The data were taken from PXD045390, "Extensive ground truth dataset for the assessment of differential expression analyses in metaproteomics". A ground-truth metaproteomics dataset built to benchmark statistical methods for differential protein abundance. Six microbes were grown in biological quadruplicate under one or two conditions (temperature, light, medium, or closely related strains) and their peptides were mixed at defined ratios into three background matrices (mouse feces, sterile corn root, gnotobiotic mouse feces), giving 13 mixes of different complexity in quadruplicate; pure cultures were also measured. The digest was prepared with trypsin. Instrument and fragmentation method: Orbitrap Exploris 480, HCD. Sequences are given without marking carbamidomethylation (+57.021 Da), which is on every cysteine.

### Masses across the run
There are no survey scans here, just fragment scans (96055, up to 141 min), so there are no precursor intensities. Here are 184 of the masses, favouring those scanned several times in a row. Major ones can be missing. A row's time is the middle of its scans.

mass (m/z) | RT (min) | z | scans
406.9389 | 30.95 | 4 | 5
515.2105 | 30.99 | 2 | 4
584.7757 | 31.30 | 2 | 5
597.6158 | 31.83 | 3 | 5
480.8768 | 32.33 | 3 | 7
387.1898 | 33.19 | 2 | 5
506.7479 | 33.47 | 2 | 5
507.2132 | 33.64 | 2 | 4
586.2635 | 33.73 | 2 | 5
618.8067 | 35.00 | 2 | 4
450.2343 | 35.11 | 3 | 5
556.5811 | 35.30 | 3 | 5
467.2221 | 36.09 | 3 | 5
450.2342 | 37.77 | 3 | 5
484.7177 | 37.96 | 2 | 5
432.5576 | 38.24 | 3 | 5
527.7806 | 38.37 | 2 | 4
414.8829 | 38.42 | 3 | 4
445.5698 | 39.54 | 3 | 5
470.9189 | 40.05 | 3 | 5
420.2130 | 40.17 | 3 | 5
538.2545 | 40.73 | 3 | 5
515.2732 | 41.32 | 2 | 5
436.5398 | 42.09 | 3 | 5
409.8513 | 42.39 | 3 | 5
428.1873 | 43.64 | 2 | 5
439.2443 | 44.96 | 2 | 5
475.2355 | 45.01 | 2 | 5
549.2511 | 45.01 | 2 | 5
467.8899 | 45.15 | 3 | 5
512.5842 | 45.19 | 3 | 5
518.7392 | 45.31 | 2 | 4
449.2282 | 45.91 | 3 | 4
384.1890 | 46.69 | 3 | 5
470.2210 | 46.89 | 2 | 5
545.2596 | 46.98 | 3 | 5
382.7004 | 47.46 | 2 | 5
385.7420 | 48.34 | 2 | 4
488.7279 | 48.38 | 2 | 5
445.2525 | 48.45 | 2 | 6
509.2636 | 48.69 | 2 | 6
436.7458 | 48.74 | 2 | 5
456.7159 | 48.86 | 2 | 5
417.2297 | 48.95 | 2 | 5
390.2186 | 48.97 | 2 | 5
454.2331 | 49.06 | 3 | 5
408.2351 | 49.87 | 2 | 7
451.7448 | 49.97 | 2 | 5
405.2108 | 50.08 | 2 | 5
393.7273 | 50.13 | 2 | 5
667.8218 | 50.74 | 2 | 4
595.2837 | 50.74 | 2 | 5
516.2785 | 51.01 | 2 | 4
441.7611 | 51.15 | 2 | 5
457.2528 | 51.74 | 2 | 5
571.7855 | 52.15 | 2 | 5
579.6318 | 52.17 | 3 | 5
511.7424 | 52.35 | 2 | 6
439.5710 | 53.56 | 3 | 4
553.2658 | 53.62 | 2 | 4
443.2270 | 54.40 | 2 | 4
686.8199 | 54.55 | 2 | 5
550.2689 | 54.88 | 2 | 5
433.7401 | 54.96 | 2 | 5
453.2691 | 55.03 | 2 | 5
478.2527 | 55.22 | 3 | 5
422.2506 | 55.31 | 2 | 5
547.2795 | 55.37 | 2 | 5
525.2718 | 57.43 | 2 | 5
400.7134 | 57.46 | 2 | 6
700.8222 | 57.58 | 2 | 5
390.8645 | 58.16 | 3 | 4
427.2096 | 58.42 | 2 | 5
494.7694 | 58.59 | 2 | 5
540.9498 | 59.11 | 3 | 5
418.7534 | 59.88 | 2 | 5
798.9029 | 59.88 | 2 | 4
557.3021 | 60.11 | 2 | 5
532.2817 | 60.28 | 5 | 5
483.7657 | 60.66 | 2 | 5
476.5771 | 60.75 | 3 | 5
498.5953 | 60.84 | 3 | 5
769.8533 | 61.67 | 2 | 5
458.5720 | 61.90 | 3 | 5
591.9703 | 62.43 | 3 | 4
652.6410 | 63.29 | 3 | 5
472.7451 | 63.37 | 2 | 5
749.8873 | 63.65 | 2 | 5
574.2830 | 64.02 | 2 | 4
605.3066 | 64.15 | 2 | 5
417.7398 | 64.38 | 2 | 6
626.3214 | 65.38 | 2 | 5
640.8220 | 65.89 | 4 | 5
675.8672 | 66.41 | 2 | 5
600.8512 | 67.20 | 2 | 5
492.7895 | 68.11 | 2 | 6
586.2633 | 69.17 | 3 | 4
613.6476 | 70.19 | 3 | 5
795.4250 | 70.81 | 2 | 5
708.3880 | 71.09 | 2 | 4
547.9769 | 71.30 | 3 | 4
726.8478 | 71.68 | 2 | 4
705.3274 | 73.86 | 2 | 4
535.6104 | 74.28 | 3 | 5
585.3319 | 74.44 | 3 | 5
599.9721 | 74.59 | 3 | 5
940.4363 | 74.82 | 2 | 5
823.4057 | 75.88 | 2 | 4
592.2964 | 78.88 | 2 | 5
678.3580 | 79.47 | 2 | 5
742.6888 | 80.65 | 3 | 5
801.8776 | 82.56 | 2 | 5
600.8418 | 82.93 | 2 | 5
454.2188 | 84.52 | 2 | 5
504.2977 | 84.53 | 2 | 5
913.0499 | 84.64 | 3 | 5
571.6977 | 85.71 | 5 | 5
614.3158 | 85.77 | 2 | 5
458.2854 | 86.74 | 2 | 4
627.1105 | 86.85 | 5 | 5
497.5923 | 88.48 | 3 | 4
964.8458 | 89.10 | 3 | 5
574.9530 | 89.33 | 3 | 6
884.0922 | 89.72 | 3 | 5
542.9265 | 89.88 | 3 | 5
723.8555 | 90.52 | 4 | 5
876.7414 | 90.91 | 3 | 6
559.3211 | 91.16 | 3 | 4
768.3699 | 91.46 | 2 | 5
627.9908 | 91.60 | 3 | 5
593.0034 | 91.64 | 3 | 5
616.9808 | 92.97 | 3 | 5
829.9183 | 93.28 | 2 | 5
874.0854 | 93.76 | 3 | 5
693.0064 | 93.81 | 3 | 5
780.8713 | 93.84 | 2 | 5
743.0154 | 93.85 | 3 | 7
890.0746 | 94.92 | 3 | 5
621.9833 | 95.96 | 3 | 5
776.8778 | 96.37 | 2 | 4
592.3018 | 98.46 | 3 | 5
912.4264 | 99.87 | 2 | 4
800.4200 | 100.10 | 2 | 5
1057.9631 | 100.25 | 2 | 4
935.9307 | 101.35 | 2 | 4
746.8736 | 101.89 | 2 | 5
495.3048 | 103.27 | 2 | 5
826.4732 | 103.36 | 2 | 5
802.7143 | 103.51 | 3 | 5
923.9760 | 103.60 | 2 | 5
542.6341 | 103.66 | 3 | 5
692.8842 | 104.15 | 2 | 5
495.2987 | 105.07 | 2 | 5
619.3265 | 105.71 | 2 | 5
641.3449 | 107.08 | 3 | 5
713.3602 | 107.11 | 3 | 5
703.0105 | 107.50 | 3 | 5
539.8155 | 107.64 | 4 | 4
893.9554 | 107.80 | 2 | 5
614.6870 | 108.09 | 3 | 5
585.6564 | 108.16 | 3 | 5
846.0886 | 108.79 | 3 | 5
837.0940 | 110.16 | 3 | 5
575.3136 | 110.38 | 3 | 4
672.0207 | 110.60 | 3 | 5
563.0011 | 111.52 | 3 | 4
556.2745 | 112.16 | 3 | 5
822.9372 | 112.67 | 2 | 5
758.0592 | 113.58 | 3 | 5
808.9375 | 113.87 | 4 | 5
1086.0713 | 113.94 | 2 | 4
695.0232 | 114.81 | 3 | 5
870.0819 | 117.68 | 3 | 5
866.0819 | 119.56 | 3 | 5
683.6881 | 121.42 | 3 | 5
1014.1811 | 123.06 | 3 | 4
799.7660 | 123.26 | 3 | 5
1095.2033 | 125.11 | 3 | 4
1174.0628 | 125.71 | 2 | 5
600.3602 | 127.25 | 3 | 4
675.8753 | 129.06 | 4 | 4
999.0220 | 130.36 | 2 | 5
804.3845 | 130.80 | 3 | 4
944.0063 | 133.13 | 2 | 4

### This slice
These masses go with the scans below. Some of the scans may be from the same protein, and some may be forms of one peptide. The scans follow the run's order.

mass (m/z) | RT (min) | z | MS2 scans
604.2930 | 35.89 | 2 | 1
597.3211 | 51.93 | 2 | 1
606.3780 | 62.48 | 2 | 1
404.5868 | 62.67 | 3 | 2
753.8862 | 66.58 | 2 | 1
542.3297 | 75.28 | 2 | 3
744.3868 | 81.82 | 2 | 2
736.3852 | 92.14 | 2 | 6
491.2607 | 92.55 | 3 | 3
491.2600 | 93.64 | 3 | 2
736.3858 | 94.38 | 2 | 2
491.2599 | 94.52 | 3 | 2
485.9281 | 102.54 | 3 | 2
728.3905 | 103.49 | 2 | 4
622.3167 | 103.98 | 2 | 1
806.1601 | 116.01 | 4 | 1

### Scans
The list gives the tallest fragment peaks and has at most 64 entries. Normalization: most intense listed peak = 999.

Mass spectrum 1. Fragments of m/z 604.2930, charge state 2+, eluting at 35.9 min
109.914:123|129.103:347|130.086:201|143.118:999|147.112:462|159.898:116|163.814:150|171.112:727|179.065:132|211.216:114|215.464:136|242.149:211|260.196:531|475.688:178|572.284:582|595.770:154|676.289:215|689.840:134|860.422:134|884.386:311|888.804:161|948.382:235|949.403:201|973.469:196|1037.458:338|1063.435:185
Assigned peaks: -
Match: no reliable match

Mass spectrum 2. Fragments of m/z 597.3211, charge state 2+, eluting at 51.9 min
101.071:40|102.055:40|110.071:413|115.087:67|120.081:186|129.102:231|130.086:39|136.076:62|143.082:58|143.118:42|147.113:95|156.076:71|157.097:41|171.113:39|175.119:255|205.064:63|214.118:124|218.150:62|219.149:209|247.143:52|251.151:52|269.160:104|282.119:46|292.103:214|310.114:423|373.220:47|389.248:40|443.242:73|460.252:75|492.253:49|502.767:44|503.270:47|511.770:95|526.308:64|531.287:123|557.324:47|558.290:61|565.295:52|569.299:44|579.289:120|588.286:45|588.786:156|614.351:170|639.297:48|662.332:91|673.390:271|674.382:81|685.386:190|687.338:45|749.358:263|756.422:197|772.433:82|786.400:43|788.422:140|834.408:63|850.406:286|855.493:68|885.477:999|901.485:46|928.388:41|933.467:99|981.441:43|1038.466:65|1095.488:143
Assigned peaks: -
Match: not identified
Several fragments fit a peptide of similar m/z: VGGMTSMASPTR, 2+, precursor 597.78. Ions: b2 157.10, y1 175.12, b3 214.12, y3 373.22, y4 460.25, y5 531.29, y6 662.33, y7 749.36, y8 850.41, y10 1038.47, y11 1095.49

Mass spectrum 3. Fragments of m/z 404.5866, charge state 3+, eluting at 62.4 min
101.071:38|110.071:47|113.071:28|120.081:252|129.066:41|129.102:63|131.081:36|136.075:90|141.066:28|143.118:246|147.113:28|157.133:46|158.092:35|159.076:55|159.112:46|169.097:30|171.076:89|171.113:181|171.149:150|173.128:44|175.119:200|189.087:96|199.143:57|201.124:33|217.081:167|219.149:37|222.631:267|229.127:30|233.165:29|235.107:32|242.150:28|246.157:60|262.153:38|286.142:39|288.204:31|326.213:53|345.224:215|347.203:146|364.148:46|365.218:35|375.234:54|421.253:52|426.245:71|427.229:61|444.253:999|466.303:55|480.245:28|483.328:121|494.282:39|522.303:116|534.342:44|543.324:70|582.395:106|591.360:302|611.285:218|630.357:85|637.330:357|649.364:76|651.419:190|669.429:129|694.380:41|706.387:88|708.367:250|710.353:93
Assigned peaks:
101.07	Imm-Q
158.09	y1-NH3
175.12	y1
222.63	y4(2+)
229.13	y2-NH3
233.17	b4-H2O(2+)
246.16	y2
326.21	b6-H2O(2+)
347.20	y3
365.22	y7(2+)
426.25	y4-H2O
427.23	y4-NH3
444.25	y4
466.30	b4-NH3
483.33	b4
543.32	y5
582.40	b5
630.36	y6
651.42	b6-H2O
669.43	b6
Match: KLLQVSVPTAR
Confidence in the match: 99%
Not ruled out: none in contention

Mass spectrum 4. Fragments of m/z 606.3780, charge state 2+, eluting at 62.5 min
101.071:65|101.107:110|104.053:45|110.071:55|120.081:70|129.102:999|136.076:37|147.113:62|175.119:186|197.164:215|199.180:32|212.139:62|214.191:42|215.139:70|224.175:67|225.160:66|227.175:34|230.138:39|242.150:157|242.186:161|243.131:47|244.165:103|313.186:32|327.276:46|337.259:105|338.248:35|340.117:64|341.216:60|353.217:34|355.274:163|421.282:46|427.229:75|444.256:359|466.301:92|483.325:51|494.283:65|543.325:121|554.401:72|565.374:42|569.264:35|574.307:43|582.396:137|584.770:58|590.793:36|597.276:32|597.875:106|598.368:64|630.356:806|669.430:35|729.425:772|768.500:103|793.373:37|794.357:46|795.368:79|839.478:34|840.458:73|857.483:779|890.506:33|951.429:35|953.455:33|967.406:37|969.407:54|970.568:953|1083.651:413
The same neutral mass as scan 3, at another charge and at about the same time. Recurring here: scan 3's b4, b5, b6, y1, y4, y5 and y6.
Assigned peaks:
101.07	Imm-Q
101.11	a1
175.12	y1
199.18	internal LL-CO
214.19	a2
224.18	b2-H2O
225.16	b2-NH3
227.18	internal LL
242.15	internal LQ
242.19	b2
327.28	a3
337.26	b3-H2O
341.22	internal LQV
355.27	b3
427.23	y4-NH3
444.26	y4
466.30	b4-NH3
483.33	b4
543.33	y5
554.40	a5
565.37	b5-NH3
582.40	b5
630.36	y6
669.43	b6
729.43	y7
768.50	b7
839.48	y8-H2O
840.46	y8-NH3
857.48	y8
970.57	y9
1083.65	y10
Match: KLLQVSVPTAR
Confidence in the match: 99%
Not ruled out: none in contention

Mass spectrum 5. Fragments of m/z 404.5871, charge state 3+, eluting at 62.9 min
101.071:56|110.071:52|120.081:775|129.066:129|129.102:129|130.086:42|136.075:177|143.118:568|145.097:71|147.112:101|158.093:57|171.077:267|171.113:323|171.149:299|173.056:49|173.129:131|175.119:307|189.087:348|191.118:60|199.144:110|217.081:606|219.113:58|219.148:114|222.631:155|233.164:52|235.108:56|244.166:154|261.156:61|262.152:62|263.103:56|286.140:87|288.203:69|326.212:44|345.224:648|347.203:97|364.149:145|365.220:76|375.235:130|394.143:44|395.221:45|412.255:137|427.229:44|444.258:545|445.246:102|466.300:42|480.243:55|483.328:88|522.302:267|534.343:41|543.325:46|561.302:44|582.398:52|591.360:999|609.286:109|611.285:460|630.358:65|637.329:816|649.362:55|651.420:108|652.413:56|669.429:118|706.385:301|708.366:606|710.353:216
The same precursor as scan 3 and at about the same time. The peaks in common include scan 3's b6, y1, y3, y4, y4(2+), y5, y6 and y7(2+).
Assigned peaks:
101.07	Imm-Q
158.09	y1-NH3
175.12	y1
222.63	y4(2+)
233.16	b4-H2O(2+)
326.21	b6-H2O(2+)
347.20	y3
365.22	y7(2+)
427.23	y4-NH3
444.26	y4
466.30	b4-NH3
483.33	b4
543.33	y5
582.40	b5
630.36	y6
651.42	b6-H2O
669.43	b6
Match: KLLQVSVPTAR
Confidence in the match: 99%
Not ruled out: none in contention

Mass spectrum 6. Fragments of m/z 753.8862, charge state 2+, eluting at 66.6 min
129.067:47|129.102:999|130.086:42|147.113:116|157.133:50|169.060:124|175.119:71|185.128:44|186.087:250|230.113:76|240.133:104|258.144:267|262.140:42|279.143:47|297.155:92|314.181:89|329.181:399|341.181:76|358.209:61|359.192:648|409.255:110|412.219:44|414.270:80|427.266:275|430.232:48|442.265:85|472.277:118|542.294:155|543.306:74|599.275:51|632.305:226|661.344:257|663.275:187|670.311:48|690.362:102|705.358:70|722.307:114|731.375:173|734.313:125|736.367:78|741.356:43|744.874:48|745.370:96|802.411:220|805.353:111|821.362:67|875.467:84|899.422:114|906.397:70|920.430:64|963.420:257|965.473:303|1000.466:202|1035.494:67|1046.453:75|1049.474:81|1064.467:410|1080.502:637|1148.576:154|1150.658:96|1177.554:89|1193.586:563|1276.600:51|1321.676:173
Assigned peaks:
129.10	y1-H2O
130.09	y1-NH3
147.11	y1
169.06	b2-NH3
186.09	b2
262.14	y2
297.16	b3-NH3
314.18	b3
341.18	y3-H2O
359.19	y3
409.26	b4-H2O
427.27	b4
472.28	y4
542.29	b5
632.31	y5
661.34	y11(2+)
705.36	b6
731.38	y6
744.87	prec-H2O(2+)
745.37	prec-NH3(2+)
802.41	y7
875.47	b8
965.47	y8
1035.49	b9
1080.50	y9
1148.58	b10
1193.59	y10
1321.68	y11
Match: GQKLDYAVCLPDK
Confidence in the match: 99%
Not ruled out: none in contention
Probable second peptide in the scan: SGLAITGTAAPDEM(ox)R, 2+, precursor 753.37. Ions: y1 175.12, b3 258.14, b4 329.18, b5 442.27, y5 663.28, y6 734.31, y7 805.35, y8 906.40, y9 963.42, y10 1064.47, y11 1177.55

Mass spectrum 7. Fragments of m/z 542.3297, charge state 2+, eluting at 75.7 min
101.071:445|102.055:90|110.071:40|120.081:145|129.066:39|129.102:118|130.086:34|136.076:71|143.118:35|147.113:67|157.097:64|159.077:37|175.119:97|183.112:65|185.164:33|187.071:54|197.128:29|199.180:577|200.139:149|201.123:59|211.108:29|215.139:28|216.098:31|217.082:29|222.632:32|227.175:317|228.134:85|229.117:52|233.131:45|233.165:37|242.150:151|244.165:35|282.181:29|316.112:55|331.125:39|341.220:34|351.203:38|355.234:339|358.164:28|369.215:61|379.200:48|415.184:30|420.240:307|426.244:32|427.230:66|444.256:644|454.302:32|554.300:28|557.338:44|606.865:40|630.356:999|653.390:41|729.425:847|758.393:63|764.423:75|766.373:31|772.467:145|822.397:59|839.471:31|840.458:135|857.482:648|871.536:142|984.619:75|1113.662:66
Relative to scan 3, this peptide measures about 128.09 Da lighter. Shared peaks include scan 3's y1, y4 and y6. Shifted by that mass: scan 3's b4 to 355.23 (b3 here), b5 to 454.30 (b4 here).
Assigned peaks:
101.07	Imm-Q
175.12	y1
197.13	internal VP
199.18	a2
200.14	internal QV-CO
227.18	b2
228.13	internal QV
242.15	internal LQ
341.22	internal LQV
355.23	b3
369.22	internal VPTA
420.24	y8-H2O(2+)
426.24	y4-H2O
427.23	y4-NH3
444.26	y4
454.30	b4
630.36	y6
729.43	y7
839.47	y8-H2O
840.46	y8-NH3
857.48	y8
Match: LLQVSVPTAR
Confidence in the match: 99%
Not ruled out: none in contention
Probable second peptide in the scan: VGEEVEIVGIRPTTK, 3+, precursor 542.97. Ions: y1 147.11, b2 157.10, b4 415.18, y7 772.47, y8 871.54, y9 984.62, y10 1113.66

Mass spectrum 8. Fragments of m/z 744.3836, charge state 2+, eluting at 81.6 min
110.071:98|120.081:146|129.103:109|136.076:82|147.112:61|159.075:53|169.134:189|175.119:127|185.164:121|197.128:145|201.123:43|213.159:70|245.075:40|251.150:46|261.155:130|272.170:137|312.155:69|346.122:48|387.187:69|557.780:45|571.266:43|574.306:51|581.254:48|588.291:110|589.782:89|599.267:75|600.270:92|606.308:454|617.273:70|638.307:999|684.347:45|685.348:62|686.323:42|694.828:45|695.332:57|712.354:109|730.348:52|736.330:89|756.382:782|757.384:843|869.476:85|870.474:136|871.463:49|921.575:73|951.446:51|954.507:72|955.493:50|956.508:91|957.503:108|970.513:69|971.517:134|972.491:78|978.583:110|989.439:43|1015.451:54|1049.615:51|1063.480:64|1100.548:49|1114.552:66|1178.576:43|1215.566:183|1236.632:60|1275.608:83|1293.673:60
Assigned peaks:
129.10	y1-H2O
147.11	y1
185.16	a2
213.16	b2
261.16	y3
557.78	y11-CH4SO(2+)
589.78	y11(2+)
606.31	y12-CH4SO(2+)
638.31	y12(2+)
1114.55	y11-CH4SO
1275.61	y12
Match: LVPPGIM(ox)M(ox)QIDGGK
Confidence in the match: 90%
Not ruled out: none in contention

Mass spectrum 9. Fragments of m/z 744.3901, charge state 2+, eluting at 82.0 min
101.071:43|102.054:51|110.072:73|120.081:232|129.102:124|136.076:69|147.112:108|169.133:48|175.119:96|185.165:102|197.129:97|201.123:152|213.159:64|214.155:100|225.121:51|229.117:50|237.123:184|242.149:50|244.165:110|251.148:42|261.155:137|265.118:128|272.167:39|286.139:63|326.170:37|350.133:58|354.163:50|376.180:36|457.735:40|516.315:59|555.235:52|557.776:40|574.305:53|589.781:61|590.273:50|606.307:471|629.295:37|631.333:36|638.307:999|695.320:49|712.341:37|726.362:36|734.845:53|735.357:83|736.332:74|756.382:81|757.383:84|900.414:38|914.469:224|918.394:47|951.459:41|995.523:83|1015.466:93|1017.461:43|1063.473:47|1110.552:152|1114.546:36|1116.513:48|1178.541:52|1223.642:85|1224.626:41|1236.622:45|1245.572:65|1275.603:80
The same precursor as scan 8 and at about the same time. Shared peaks include scan 8's b2, y1, y3, y11(2+), y12 and y12(2+).
Assigned peaks:
101.07	Imm-Q
129.10	y1-H2O
147.11	y1
185.17	a2
213.16	b2
261.16	y3
286.14	internal IDG
376.18	y4
557.78	y11-CH4SO(2+)
589.78	y11(2+)
606.31	y12-CH4SO(2+)
629.30	y12-H2O(2+)
638.31	y12(2+)
1114.55	y11-CH4SO
1178.54	y11
1275.60	y12
Match: LVPPGIM(ox)M(ox)QIDGGK
Confidence in the match: 85%
Not ruled out: none in contention

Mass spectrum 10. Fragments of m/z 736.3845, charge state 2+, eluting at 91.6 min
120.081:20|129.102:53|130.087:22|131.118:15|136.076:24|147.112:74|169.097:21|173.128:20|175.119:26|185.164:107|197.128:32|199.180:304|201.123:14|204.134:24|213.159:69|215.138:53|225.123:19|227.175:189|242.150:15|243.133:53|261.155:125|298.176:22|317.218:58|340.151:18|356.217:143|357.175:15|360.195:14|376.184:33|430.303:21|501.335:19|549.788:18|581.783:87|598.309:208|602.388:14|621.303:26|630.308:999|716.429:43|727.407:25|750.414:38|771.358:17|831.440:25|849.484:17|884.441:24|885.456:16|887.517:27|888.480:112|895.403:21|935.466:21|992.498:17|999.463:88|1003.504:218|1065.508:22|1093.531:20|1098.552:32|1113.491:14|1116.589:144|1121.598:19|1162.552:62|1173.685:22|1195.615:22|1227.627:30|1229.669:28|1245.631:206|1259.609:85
Compared with scan 8, the neutral mass is about 16.00 Da lighter. Recurring here: that scan's b2, y1 and y3. Shifted by that mass, divided by the ion's charge: scan 8's y11(2+) to 581.78, y12 to 1259.61, y12(2+) to 630.31.
Assigned peaks:
129.10	y1-H2O
130.09	y1-NH3
147.11	y1
185.16	a2
197.13	internal VP
204.13	y2
213.16	b2
242.15	internal QI
261.16	y3
357.18	internal QID
376.18	y4
581.78	y11(2+)
598.31	y12-CH4SO(2+)
621.30	y12-H2O(2+)
630.31	y12(2+)
895.40	y8
1065.51	y10
1098.55	y11-CH4SO
1162.55	y11
1195.62	y12-CH4SO
1259.61	y12
Match: LVPPGIM(ox)MQIDGGK
Confidence in the match: 55%
Not ruled out: LVPPGIMM(ox)QIDGGK (prob. 45%)
Too few site-determining ions to place the modification firmly.
Probable second peptide in the scan: IIEIDGDNTAIGIK, 2+, precursor 736.40. Ions: b2 227.18, y3 317.22, b3 356.22, y4 430.30, y5 501.34, y6 602.39, y7 716.43, y9 888.48, y10 1003.50, y11 1116.59, y12 1245.63

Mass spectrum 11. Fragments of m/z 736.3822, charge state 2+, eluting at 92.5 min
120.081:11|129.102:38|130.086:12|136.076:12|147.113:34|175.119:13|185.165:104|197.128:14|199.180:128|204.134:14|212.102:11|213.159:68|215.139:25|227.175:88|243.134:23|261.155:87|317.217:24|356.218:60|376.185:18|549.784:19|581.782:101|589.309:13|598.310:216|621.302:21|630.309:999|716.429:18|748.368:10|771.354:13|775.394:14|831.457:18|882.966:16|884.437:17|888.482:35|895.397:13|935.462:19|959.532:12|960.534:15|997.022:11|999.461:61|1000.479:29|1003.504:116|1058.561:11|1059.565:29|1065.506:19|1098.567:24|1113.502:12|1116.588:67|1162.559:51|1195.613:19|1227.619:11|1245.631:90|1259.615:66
Compared with scan 8, this peptide measures about 16.00 Da lighter. Recurring here: that scan's b2, y1 and y3. Shifted by that mass, divided by the ion's charge: that scan's y11(2+) to 581.78, y12 to 1259.62, y12(2+) to 630.31.
Assigned peaks:
129.10	y1-H2O
130.09	y1-NH3
147.11	y1
185.17	a2
197.13	internal VP
204.13	y2
213.16	b2
261.16	y3
376.19	y4
549.78	y11-CH4SO(2+)
581.78	y11(2+)
598.31	y12-CH4SO(2+)
621.30	y12-H2O(2+)
630.31	y12(2+)
748.37	y7
895.40	y8
1065.51	y10
1098.57	y11-CH4SO
1162.56	y11
1195.61	y12-CH4SO
1259.62	y12
Match: LVPPGIM(ox)MQIDGGK
Confidence in the match: 95%
Not ruled out: LVPPGIMM(ox)QIDGGK (prob. 5%)
Too few site-determining ions to place the modification firmly.

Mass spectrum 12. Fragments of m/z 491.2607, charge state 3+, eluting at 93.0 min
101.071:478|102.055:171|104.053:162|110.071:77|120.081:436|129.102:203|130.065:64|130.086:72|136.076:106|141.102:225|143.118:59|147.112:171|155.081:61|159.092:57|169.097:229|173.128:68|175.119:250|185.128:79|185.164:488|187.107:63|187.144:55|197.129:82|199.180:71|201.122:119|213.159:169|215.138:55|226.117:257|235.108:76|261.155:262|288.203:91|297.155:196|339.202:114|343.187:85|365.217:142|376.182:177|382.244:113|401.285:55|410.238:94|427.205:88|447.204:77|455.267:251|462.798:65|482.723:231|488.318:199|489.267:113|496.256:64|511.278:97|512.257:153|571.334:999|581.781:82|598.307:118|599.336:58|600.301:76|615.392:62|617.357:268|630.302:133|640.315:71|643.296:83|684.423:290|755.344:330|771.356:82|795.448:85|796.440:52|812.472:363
Assigned peaks:
101.07	Imm-Q
104.05	Imm-M
129.10	y1-H2O
130.09	y1-NH3
147.11	y1
185.16	a2
187.11	y2-NH3
213.16	b2
261.16	y3
376.18	y4
489.27	y5
581.78	y11(2+)
598.31	y12-CH4SO(2+)
600.30	y6-NH3
630.30	y12(2+)
Match: LVPPGIMM(ox)QIDGGK
Confidence in the match: 50%
Not ruled out: LVPPGIM(ox)MQIDGGK (prob. 40%)
Too few site-determining ions to place the modification firmly.
Probable second peptide in the scan: APQIPWLR, 2+, precursor 490.79. Ions: b2 169.10, y1 175.12, y2 288.20, b3 297.16, b4 410.24, y4 571.33, y6 812.47

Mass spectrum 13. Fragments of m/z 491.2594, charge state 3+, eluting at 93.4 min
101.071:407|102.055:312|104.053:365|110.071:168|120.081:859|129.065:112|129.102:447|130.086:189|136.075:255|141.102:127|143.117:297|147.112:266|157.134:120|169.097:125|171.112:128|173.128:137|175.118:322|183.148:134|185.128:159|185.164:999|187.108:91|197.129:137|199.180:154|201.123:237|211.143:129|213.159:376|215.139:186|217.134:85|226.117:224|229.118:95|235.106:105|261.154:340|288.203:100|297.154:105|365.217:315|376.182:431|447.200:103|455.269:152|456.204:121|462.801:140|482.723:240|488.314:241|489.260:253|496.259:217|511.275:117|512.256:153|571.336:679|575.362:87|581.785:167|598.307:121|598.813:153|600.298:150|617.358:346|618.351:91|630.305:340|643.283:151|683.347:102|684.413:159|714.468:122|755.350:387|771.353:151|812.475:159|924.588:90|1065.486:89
Same neutral mass as scan 11, at another charge. A modification may sit on another residue here, which would move the fragments between the two sites. Shared peaks include that scan's b2, y1, y3, y4, y10, y11(2+) and y12(2+).
Assigned peaks:
101.07	Imm-Q
104.05	Imm-M
129.10	y1-H2O
130.09	y1-NH3
147.11	y1
185.16	a2
187.11	y2-NH3
213.16	b2
261.15	y3
365.22	internal PPGI
376.18	y4
489.26	y5
496.26	internal PPGIM
581.79	y11(2+)
598.31	y12-CH4SO(2+)
598.81	y12-CH4SO(2+) iso1
600.30	y6-NH3
630.31	y12(2+)
1065.49	y10
Match: LVPPGIMM(ox)QIDGGK
Confidence in the match: 50%
Not ruled out: LVPPGIM(ox)MQIDGGK (prob. 45%)
Too few site-determining ions to place the modification firmly.
Probable second peptide in the scan: APQIPWLR, 2+, precursor 490.79. Ions: b2 169.10, y1 175.12, y2 288.20, b3 297.15, y4 571.34, y5 684.41, y6 812.48

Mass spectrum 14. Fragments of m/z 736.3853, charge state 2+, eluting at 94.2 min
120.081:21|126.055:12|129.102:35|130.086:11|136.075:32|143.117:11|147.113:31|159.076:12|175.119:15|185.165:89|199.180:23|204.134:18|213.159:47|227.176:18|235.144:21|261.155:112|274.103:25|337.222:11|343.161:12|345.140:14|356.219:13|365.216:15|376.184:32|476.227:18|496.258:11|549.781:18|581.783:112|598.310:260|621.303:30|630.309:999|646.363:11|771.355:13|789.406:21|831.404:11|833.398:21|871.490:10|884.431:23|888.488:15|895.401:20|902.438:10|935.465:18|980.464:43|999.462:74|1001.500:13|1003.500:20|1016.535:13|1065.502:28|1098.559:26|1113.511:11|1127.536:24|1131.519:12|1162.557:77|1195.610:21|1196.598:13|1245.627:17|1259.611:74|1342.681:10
The same precursor as scan 11, but 2 min later. The peaks in common include that scan's y3, y4, y8, y10, y11, y11(2+), y12 and y12(2+).
Assigned peaks:
129.10	y1-H2O
130.09	y1-NH3
147.11	y1
185.17	a2
204.13	y2
213.16	b2
261.16	y3
343.16	internal IDGG
365.22	internal PPGI
376.18	y4
549.78	y11-CH4SO(2+)
581.78	y11(2+)
598.31	y12-CH4SO(2+)
621.30	y12-H2O(2+)
630.31	y12(2+)
831.40	y8-CH4SO
895.40	y8
1001.50	y10-CH4SO
1065.50	y10
1098.56	y11-CH4SO
1162.56	y11
1195.61	y12-CH4SO
1259.61	y12
Match: LVPPGIM(ox)MQIDGGK
Confidence in the match: 50%
Not ruled out: LVPPGIMM(ox)QIDGGK (prob. 45%)
Too few site-determining ions to place the modification firmly.

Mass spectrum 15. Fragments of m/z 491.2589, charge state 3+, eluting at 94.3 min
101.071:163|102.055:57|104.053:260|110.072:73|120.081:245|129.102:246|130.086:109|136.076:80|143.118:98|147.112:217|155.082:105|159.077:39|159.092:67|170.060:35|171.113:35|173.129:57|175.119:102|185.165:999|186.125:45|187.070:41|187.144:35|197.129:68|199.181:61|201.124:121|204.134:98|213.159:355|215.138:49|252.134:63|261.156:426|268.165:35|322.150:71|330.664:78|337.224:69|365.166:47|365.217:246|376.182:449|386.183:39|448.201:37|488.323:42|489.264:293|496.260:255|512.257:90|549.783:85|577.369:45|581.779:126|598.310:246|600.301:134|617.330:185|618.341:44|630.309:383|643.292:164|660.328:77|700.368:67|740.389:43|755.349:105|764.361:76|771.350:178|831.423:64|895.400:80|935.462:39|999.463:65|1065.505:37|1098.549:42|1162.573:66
Same neutral mass as scan 11, at another charge, but 2 min later. A modification may sit on another residue here, which would move the fragments between the two sites. The peaks in common include scan 11's y1, y2, y3, y4, y8, y10, y11(2+) and y12(2+).
Assigned peaks:
101.07	Imm-Q
104.05	Imm-M
129.10	y1-H2O
130.09	y1-NH3
143.12	internal GI-CO
147.11	y1
155.08	internal PG
171.11	internal GI
185.17	a2
186.13	y2-H2O
197.13	internal VP
204.13	y2
213.16	b2
252.13	internal PPG
261.16	y3
268.17	internal PGI
365.22	internal PPGI
376.18	y4
448.20	y8(2+)
489.26	y5
496.26	internal PPGIM
549.78	y11-CH4SO(2+)
577.37	b6
581.78	y11(2+)
598.31	y12-CH4SO(2+)
600.30	y6-NH3
617.33	y6
630.31	y12(2+)
643.29	internal PPGIMM(ox)
764.36	y7
895.40	y8
1065.51	y10
Match: LVPPGIMM(ox)QIDGGK
Confidence in the match: 98%
Not ruled out: none in contention

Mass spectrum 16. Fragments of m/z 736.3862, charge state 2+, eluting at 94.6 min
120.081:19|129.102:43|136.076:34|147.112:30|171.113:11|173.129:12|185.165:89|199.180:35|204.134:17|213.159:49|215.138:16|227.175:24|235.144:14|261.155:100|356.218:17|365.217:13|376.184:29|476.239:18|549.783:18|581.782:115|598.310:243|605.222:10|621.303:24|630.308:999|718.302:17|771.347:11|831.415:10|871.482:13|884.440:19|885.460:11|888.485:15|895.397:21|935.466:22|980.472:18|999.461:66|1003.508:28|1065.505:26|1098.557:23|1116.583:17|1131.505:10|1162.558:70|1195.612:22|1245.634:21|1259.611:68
The same neutral mass as scan 15, in a different charge state and at about the same time. A modification may sit on another residue here, which would move the fragments between the two sites. Recurring here: scan 15's y1, y2, y3, y4, y8, y10, y11(2+) and y12(2+).
Assigned peaks:
129.10	y1-H2O
147.11	y1
171.11	internal GI
185.17	a2
204.13	y2
213.16	b2
261.16	y3
365.22	internal PPGI
376.18	y4
549.78	y11-CH4SO(2+)
581.78	y11(2+)
598.31	y12-CH4SO(2+)
621.30	y12-H2O(2+)
630.31	y12(2+)
895.40	y8
1065.51	y10
1098.56	y11-CH4SO
1162.56	y11
1195.61	y12-CH4SO
1259.61	y12
Match: LVPPGIM(ox)MQIDGGK
Confidence in the match: 50%
Not ruled out: LVPPGIMM(ox)QIDGGK (prob. 45%)
Too few site-determining ions to place the modification firmly.

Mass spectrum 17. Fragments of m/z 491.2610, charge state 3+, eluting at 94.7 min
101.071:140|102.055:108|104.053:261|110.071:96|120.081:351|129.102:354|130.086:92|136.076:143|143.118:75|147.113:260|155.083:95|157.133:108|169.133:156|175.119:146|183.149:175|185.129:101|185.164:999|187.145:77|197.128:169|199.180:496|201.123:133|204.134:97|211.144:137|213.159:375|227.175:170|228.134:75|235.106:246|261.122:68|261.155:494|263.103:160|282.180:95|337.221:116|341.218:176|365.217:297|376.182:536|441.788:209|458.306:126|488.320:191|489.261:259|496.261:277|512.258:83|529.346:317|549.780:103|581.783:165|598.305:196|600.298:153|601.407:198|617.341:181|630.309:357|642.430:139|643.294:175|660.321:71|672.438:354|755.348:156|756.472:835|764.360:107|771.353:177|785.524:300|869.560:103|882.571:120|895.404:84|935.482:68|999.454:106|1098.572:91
Same precursor as scan 15 and at about the same time. The peaks in common include that scan's y2, y3, y4, y5, y7, y8, y11(2+) and y12(2+).
Assigned peaks:
101.07	Imm-Q
104.05	Imm-M
129.10	y1-H2O
130.09	y1-NH3
147.11	y1
185.16	a2
204.13	y2
213.16	b2
261.16	y3
365.22	internal PPGI
376.18	y4
489.26	y5
496.26	internal PPGIM
549.78	y11-CH4SO(2+)
581.78	y11(2+)
598.31	y12-CH4SO(2+)
600.30	y6-NH3
630.31	y12(2+)
643.29	internal PPGIMM(ox)
764.36	y7
895.40	y8
Match: LVPPGIMM(ox)QIDGGK
Confidence in the match: 95%
Not ruled out: none in contention
Probable second peptide in the scan: IINLAVLAR, 2+, precursor 491.82. Ions: y1 175.12, b2 227.18, b3 341.22, y4 458.31, y5 529.35, y6 642.43, y7 756.47, y8 869.56

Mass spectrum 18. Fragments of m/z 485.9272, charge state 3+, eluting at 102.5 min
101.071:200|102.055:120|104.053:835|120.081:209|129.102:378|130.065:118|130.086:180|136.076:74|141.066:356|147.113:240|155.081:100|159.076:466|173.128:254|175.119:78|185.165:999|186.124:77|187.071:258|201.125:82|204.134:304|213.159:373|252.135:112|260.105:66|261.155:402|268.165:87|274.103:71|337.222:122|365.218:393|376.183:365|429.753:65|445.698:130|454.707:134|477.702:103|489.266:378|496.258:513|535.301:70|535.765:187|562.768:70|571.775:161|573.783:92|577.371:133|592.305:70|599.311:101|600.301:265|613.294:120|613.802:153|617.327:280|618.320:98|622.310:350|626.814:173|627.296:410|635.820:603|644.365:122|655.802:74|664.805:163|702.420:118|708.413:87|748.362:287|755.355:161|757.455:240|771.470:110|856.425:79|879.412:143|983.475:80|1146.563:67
Against scan 11, the neutral mass is about 15.99 Da lighter. Shared peaks include scan 11's b2, y1, y2, y3, y4 and y7. Shifted by that mass, divided by the ion's charge: that scan's y8 to 879.41, y11 to 1146.56, y11(2+) to 573.78, y12(2+) to 622.31.
Assigned peaks:
101.07	Imm-Q
104.05	Imm-M
129.10	y1-H2O
130.09	y1-NH3
147.11	y1
155.08	internal PG
185.17	a2
186.12	y2-H2O
204.13	y2
213.16	b2
252.14	internal PPG
260.11	internal MQ
261.16	y3
268.17	internal PGI
365.22	internal PPGI
376.18	y4
489.27	y5
496.26	internal PPGIM
573.78	y11(2+)
577.37	b6
599.31	y6-H2O
600.30	y6-NH3
613.80	y12-NH3(2+)
617.33	y6
622.31	y12(2+)
627.30	internal PPGIMM
708.41	b7
748.36	y7
879.41	y8
1146.56	y11
Match: LVPPGIMMQIDGGK
Confidence in the match: 99%
Not ruled out: none in contention

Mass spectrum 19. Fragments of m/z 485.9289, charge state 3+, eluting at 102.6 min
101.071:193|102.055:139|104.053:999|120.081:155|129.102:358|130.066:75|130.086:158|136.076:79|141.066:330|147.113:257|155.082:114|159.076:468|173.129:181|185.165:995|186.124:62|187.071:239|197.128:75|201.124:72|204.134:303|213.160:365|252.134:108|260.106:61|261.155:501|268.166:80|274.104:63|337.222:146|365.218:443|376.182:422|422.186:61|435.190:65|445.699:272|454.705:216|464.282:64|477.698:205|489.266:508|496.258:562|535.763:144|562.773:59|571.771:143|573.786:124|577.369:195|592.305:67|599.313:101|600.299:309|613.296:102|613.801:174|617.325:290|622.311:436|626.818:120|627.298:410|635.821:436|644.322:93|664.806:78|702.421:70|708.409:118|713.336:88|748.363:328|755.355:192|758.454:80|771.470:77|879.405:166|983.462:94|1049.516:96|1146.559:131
The same precursor as scan 18 and at about the same time. Shared peaks include that scan's y4, y5, y6, y7, y8, y11, y11(2+) and y12(2+).
Assigned peaks:
101.07	Imm-Q
104.05	Imm-M
129.10	y1-H2O
130.09	y1-NH3
147.11	y1
155.08	internal PG
185.17	a2
186.12	y2-H2O
197.13	internal VP
204.13	y2
213.16	b2
252.13	internal PPG
260.11	internal MQ
261.16	y3
268.17	internal PGI
365.22	internal PPGI
376.18	y4
464.28	b5
489.27	y5
496.26	internal PPGIM
573.79	y11(2+)
577.37	b6
599.31	y6-H2O
600.30	y6-NH3
613.80	y12-NH3(2+)
617.33	y6
622.31	y12(2+)
627.30	internal PPGIMM
708.41	b7
748.36	y7
879.41	y8
1049.52	y10
1146.56	y11
Match: LVPPGIMMQIDGGK
Confidence in the match: 99%
Not ruled out: none in contention

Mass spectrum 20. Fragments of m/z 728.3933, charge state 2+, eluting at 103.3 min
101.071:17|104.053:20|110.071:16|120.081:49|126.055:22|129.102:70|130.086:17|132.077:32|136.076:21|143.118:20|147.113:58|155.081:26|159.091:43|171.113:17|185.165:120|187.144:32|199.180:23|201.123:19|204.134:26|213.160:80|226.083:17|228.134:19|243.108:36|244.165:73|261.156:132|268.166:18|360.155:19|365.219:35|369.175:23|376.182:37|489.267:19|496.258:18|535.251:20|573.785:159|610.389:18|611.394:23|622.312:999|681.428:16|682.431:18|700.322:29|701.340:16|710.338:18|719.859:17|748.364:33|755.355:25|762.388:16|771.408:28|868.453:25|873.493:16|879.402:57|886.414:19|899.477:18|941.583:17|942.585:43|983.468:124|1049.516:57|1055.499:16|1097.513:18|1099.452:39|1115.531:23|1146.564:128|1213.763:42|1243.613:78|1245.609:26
The same neutral mass as scan 19, in a different charge state. Recurring here: that scan's y4, y5, y7, y8, y10, y11, y11(2+) and y12(2+).
Assigned peaks:
101.07	Imm-Q
104.05	Imm-M
129.10	y1-H2O
130.09	y1-NH3
143.12	internal GI-CO
147.11	y1
155.08	internal PG
171.11	internal GI
185.17	a2
204.13	y2
213.16	b2
261.16	y3
268.17	internal PGI
365.22	internal PPGI
376.18	y4
489.27	y5
496.26	internal PPGIM
573.79	y11(2+)
622.31	y12(2+)
748.36	y7
879.40	y8
1049.52	y10
1146.56	y11
1243.61	y12
Match: LVPPGIMMQIDGGK
Confidence in the match: 90%
Not ruled out: none in contention

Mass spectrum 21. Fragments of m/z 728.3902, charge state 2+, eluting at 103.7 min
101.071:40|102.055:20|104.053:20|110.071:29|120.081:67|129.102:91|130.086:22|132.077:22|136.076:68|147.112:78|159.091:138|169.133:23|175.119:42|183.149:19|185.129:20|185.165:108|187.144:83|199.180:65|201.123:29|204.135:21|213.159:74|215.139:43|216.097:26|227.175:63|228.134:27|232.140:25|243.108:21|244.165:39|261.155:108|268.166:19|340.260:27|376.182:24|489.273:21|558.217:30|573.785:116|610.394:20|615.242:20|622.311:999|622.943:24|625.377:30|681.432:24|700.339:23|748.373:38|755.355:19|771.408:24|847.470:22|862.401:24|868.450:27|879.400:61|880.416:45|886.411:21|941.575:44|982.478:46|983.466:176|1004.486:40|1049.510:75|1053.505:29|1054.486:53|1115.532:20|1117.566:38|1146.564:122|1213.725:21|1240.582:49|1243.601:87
The same neutral mass as scan 19, in a different charge state. Recurring here: that scan's y2, y3, y4, y8, y10, y11, y11(2+) and y12(2+).
Assigned peaks:
101.07	Imm-Q
104.05	Imm-M
129.10	y1-H2O
130.09	y1-NH3
147.11	y1
185.17	a2
204.14	y2
213.16	b2
261.16	y3
268.17	internal PGI
376.18	y4
573.79	y11(2+)
622.31	y12(2+)
879.40	y8
1049.51	y10
1146.56	y11
Match: LVPPGIMMQIDGGK
Confidence in the match: 99%
Not ruled out: none in contention

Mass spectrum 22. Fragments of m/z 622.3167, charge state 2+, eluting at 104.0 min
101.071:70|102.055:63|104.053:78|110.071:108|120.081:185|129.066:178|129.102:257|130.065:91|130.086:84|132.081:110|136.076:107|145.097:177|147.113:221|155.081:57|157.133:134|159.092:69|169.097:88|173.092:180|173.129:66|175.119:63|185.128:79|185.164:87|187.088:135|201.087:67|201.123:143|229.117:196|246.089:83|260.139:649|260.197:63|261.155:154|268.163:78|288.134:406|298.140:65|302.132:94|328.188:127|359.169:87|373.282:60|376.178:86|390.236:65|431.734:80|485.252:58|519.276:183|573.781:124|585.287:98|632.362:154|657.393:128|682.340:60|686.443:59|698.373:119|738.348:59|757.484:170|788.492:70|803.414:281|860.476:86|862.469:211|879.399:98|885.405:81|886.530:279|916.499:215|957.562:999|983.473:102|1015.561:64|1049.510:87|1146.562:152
Against scan 18, this peptide measures about 212.14 Da lighter. Shared peaks include scan 18's y1, y3, y4, y8, y11 and y11(2+).
Assigned peaks:
101.07	Imm-Q
104.05	Imm-M
129.10	y1-H2O
130.09	y1-NH3
147.11	y1
261.16	y3
376.18	y4
573.78	y11(2+)
879.40	y8
983.47	b9
1049.51	y10
1146.56	y11
Match: PPGIMMQIDGGK
Confidence in the match: 80%
Not ruled out: none in contention

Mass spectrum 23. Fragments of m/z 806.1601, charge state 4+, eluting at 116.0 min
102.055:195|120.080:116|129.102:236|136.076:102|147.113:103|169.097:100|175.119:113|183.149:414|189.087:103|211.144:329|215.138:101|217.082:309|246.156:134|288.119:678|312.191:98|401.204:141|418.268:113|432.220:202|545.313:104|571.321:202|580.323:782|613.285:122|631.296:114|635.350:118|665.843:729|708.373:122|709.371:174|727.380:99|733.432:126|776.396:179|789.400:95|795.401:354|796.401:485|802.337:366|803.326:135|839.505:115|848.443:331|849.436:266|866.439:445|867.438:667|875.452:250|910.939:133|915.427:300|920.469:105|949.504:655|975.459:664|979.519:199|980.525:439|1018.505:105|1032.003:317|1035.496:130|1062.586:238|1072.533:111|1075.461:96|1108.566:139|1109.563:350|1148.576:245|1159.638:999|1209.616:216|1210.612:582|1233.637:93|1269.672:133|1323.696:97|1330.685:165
Compared with scan 6, the neutral mass is about 1714.85 Da heavier. Shared peaks include that scan's b8, b9, b10 and y1.
Assigned peaks:
102.06	Imm-E
129.10	y1-H2O
136.08	Imm-Y
147.11	y1
312.19	internal PLT
418.27	y4
571.32	y11-H2O(2+)
580.32	y11(2+)
733.43	y7
776.40	b7
867.44	y16(2+)
875.45	b8
910.94	b16(2+)
949.50	y9
975.46	b17(2+)
1032.00	b18(2+)
1035.50	b9
1062.59	y10
1148.58	b10
1159.64	y11
Match: GQKLDYAVCLPDKCTAEIPLTDAMIASLK
Confidence in the match: 99%
Not ruled out: none in contention
Probable second peptide in the scan: SEALTELASYLGEAR, 2+, precursor 805.40. Ions: y1 175.12, b2 217.08, y2 246.16, b3 288.12, b4 401.20, y4 432.22, b6 631.30, y6 708.37, y7 795.40, y8 866.44, y9 979.52, y10 1108.57, y11 1209.62

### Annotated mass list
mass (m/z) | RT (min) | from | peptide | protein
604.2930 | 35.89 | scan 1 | unknown | -
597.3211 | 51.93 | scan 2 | unknown | -
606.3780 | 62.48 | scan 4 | KLLQVSVPTAR | Invasion-associated protein (Q1MGN9)
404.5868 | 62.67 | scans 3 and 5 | KLLQVSVPTAR | Invasion-associated protein (Q1MGN9)
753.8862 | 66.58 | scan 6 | GQKLDYAVCLPDK | Invasion-associated protein (Q1MGN9)
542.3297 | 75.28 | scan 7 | LLQVSVPTAR | Invasion-associated protein (Q1MGN9)
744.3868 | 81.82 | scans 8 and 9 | LVPPGIM(ox)M(ox)QIDGGK | Invasion-associated protein (Q1MGN9)
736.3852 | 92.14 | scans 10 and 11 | LVPPGIM(ox)MQIDGGK (site uncertain) | Invasion-associated protein (Q1MGN9)
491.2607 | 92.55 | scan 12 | LVPPGIMM(ox)QIDGGK (site uncertain) | Invasion-associated protein (Q1MGN9)
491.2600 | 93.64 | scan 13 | LVPPGIMM(ox)QIDGGK (site uncertain) | Invasion-associated protein (Q1MGN9)
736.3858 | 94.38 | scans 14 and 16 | LVPPGIM(ox)MQIDGGK (site uncertain) | Invasion-associated protein (Q1MGN9)
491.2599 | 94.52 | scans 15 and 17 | LVPPGIMM(ox)QIDGGK | Invasion-associated protein (Q1MGN9)
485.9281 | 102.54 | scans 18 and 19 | LVPPGIMMQIDGGK | Invasion-associated protein (Q1MGN9)
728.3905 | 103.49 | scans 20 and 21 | LVPPGIMMQIDGGK | Invasion-associated protein (Q1MGN9)
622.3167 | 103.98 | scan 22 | PPGIMMQIDGGK (uncertain) | Invasion-associated protein (Q1MGN9), if the peptide is right
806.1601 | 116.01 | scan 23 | GQKLDYAVCLPDKCTAEIPLTDAMIASLK | Invasion-associated protein (Q1MGN9)

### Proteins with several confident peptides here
- Scans 3, 4, 5, 6, 7, 8, 9, 10, 11, 12, 13, 14, 15, 16, 17, 18, 19, 20, 21 and 23: 5 peptides of Invasion-associated protein (RL2390, Q1MGN9, Rhizobium johnstonii). These scans cover residues 96-149 of its 221 residues. Scan 22 may belong here too.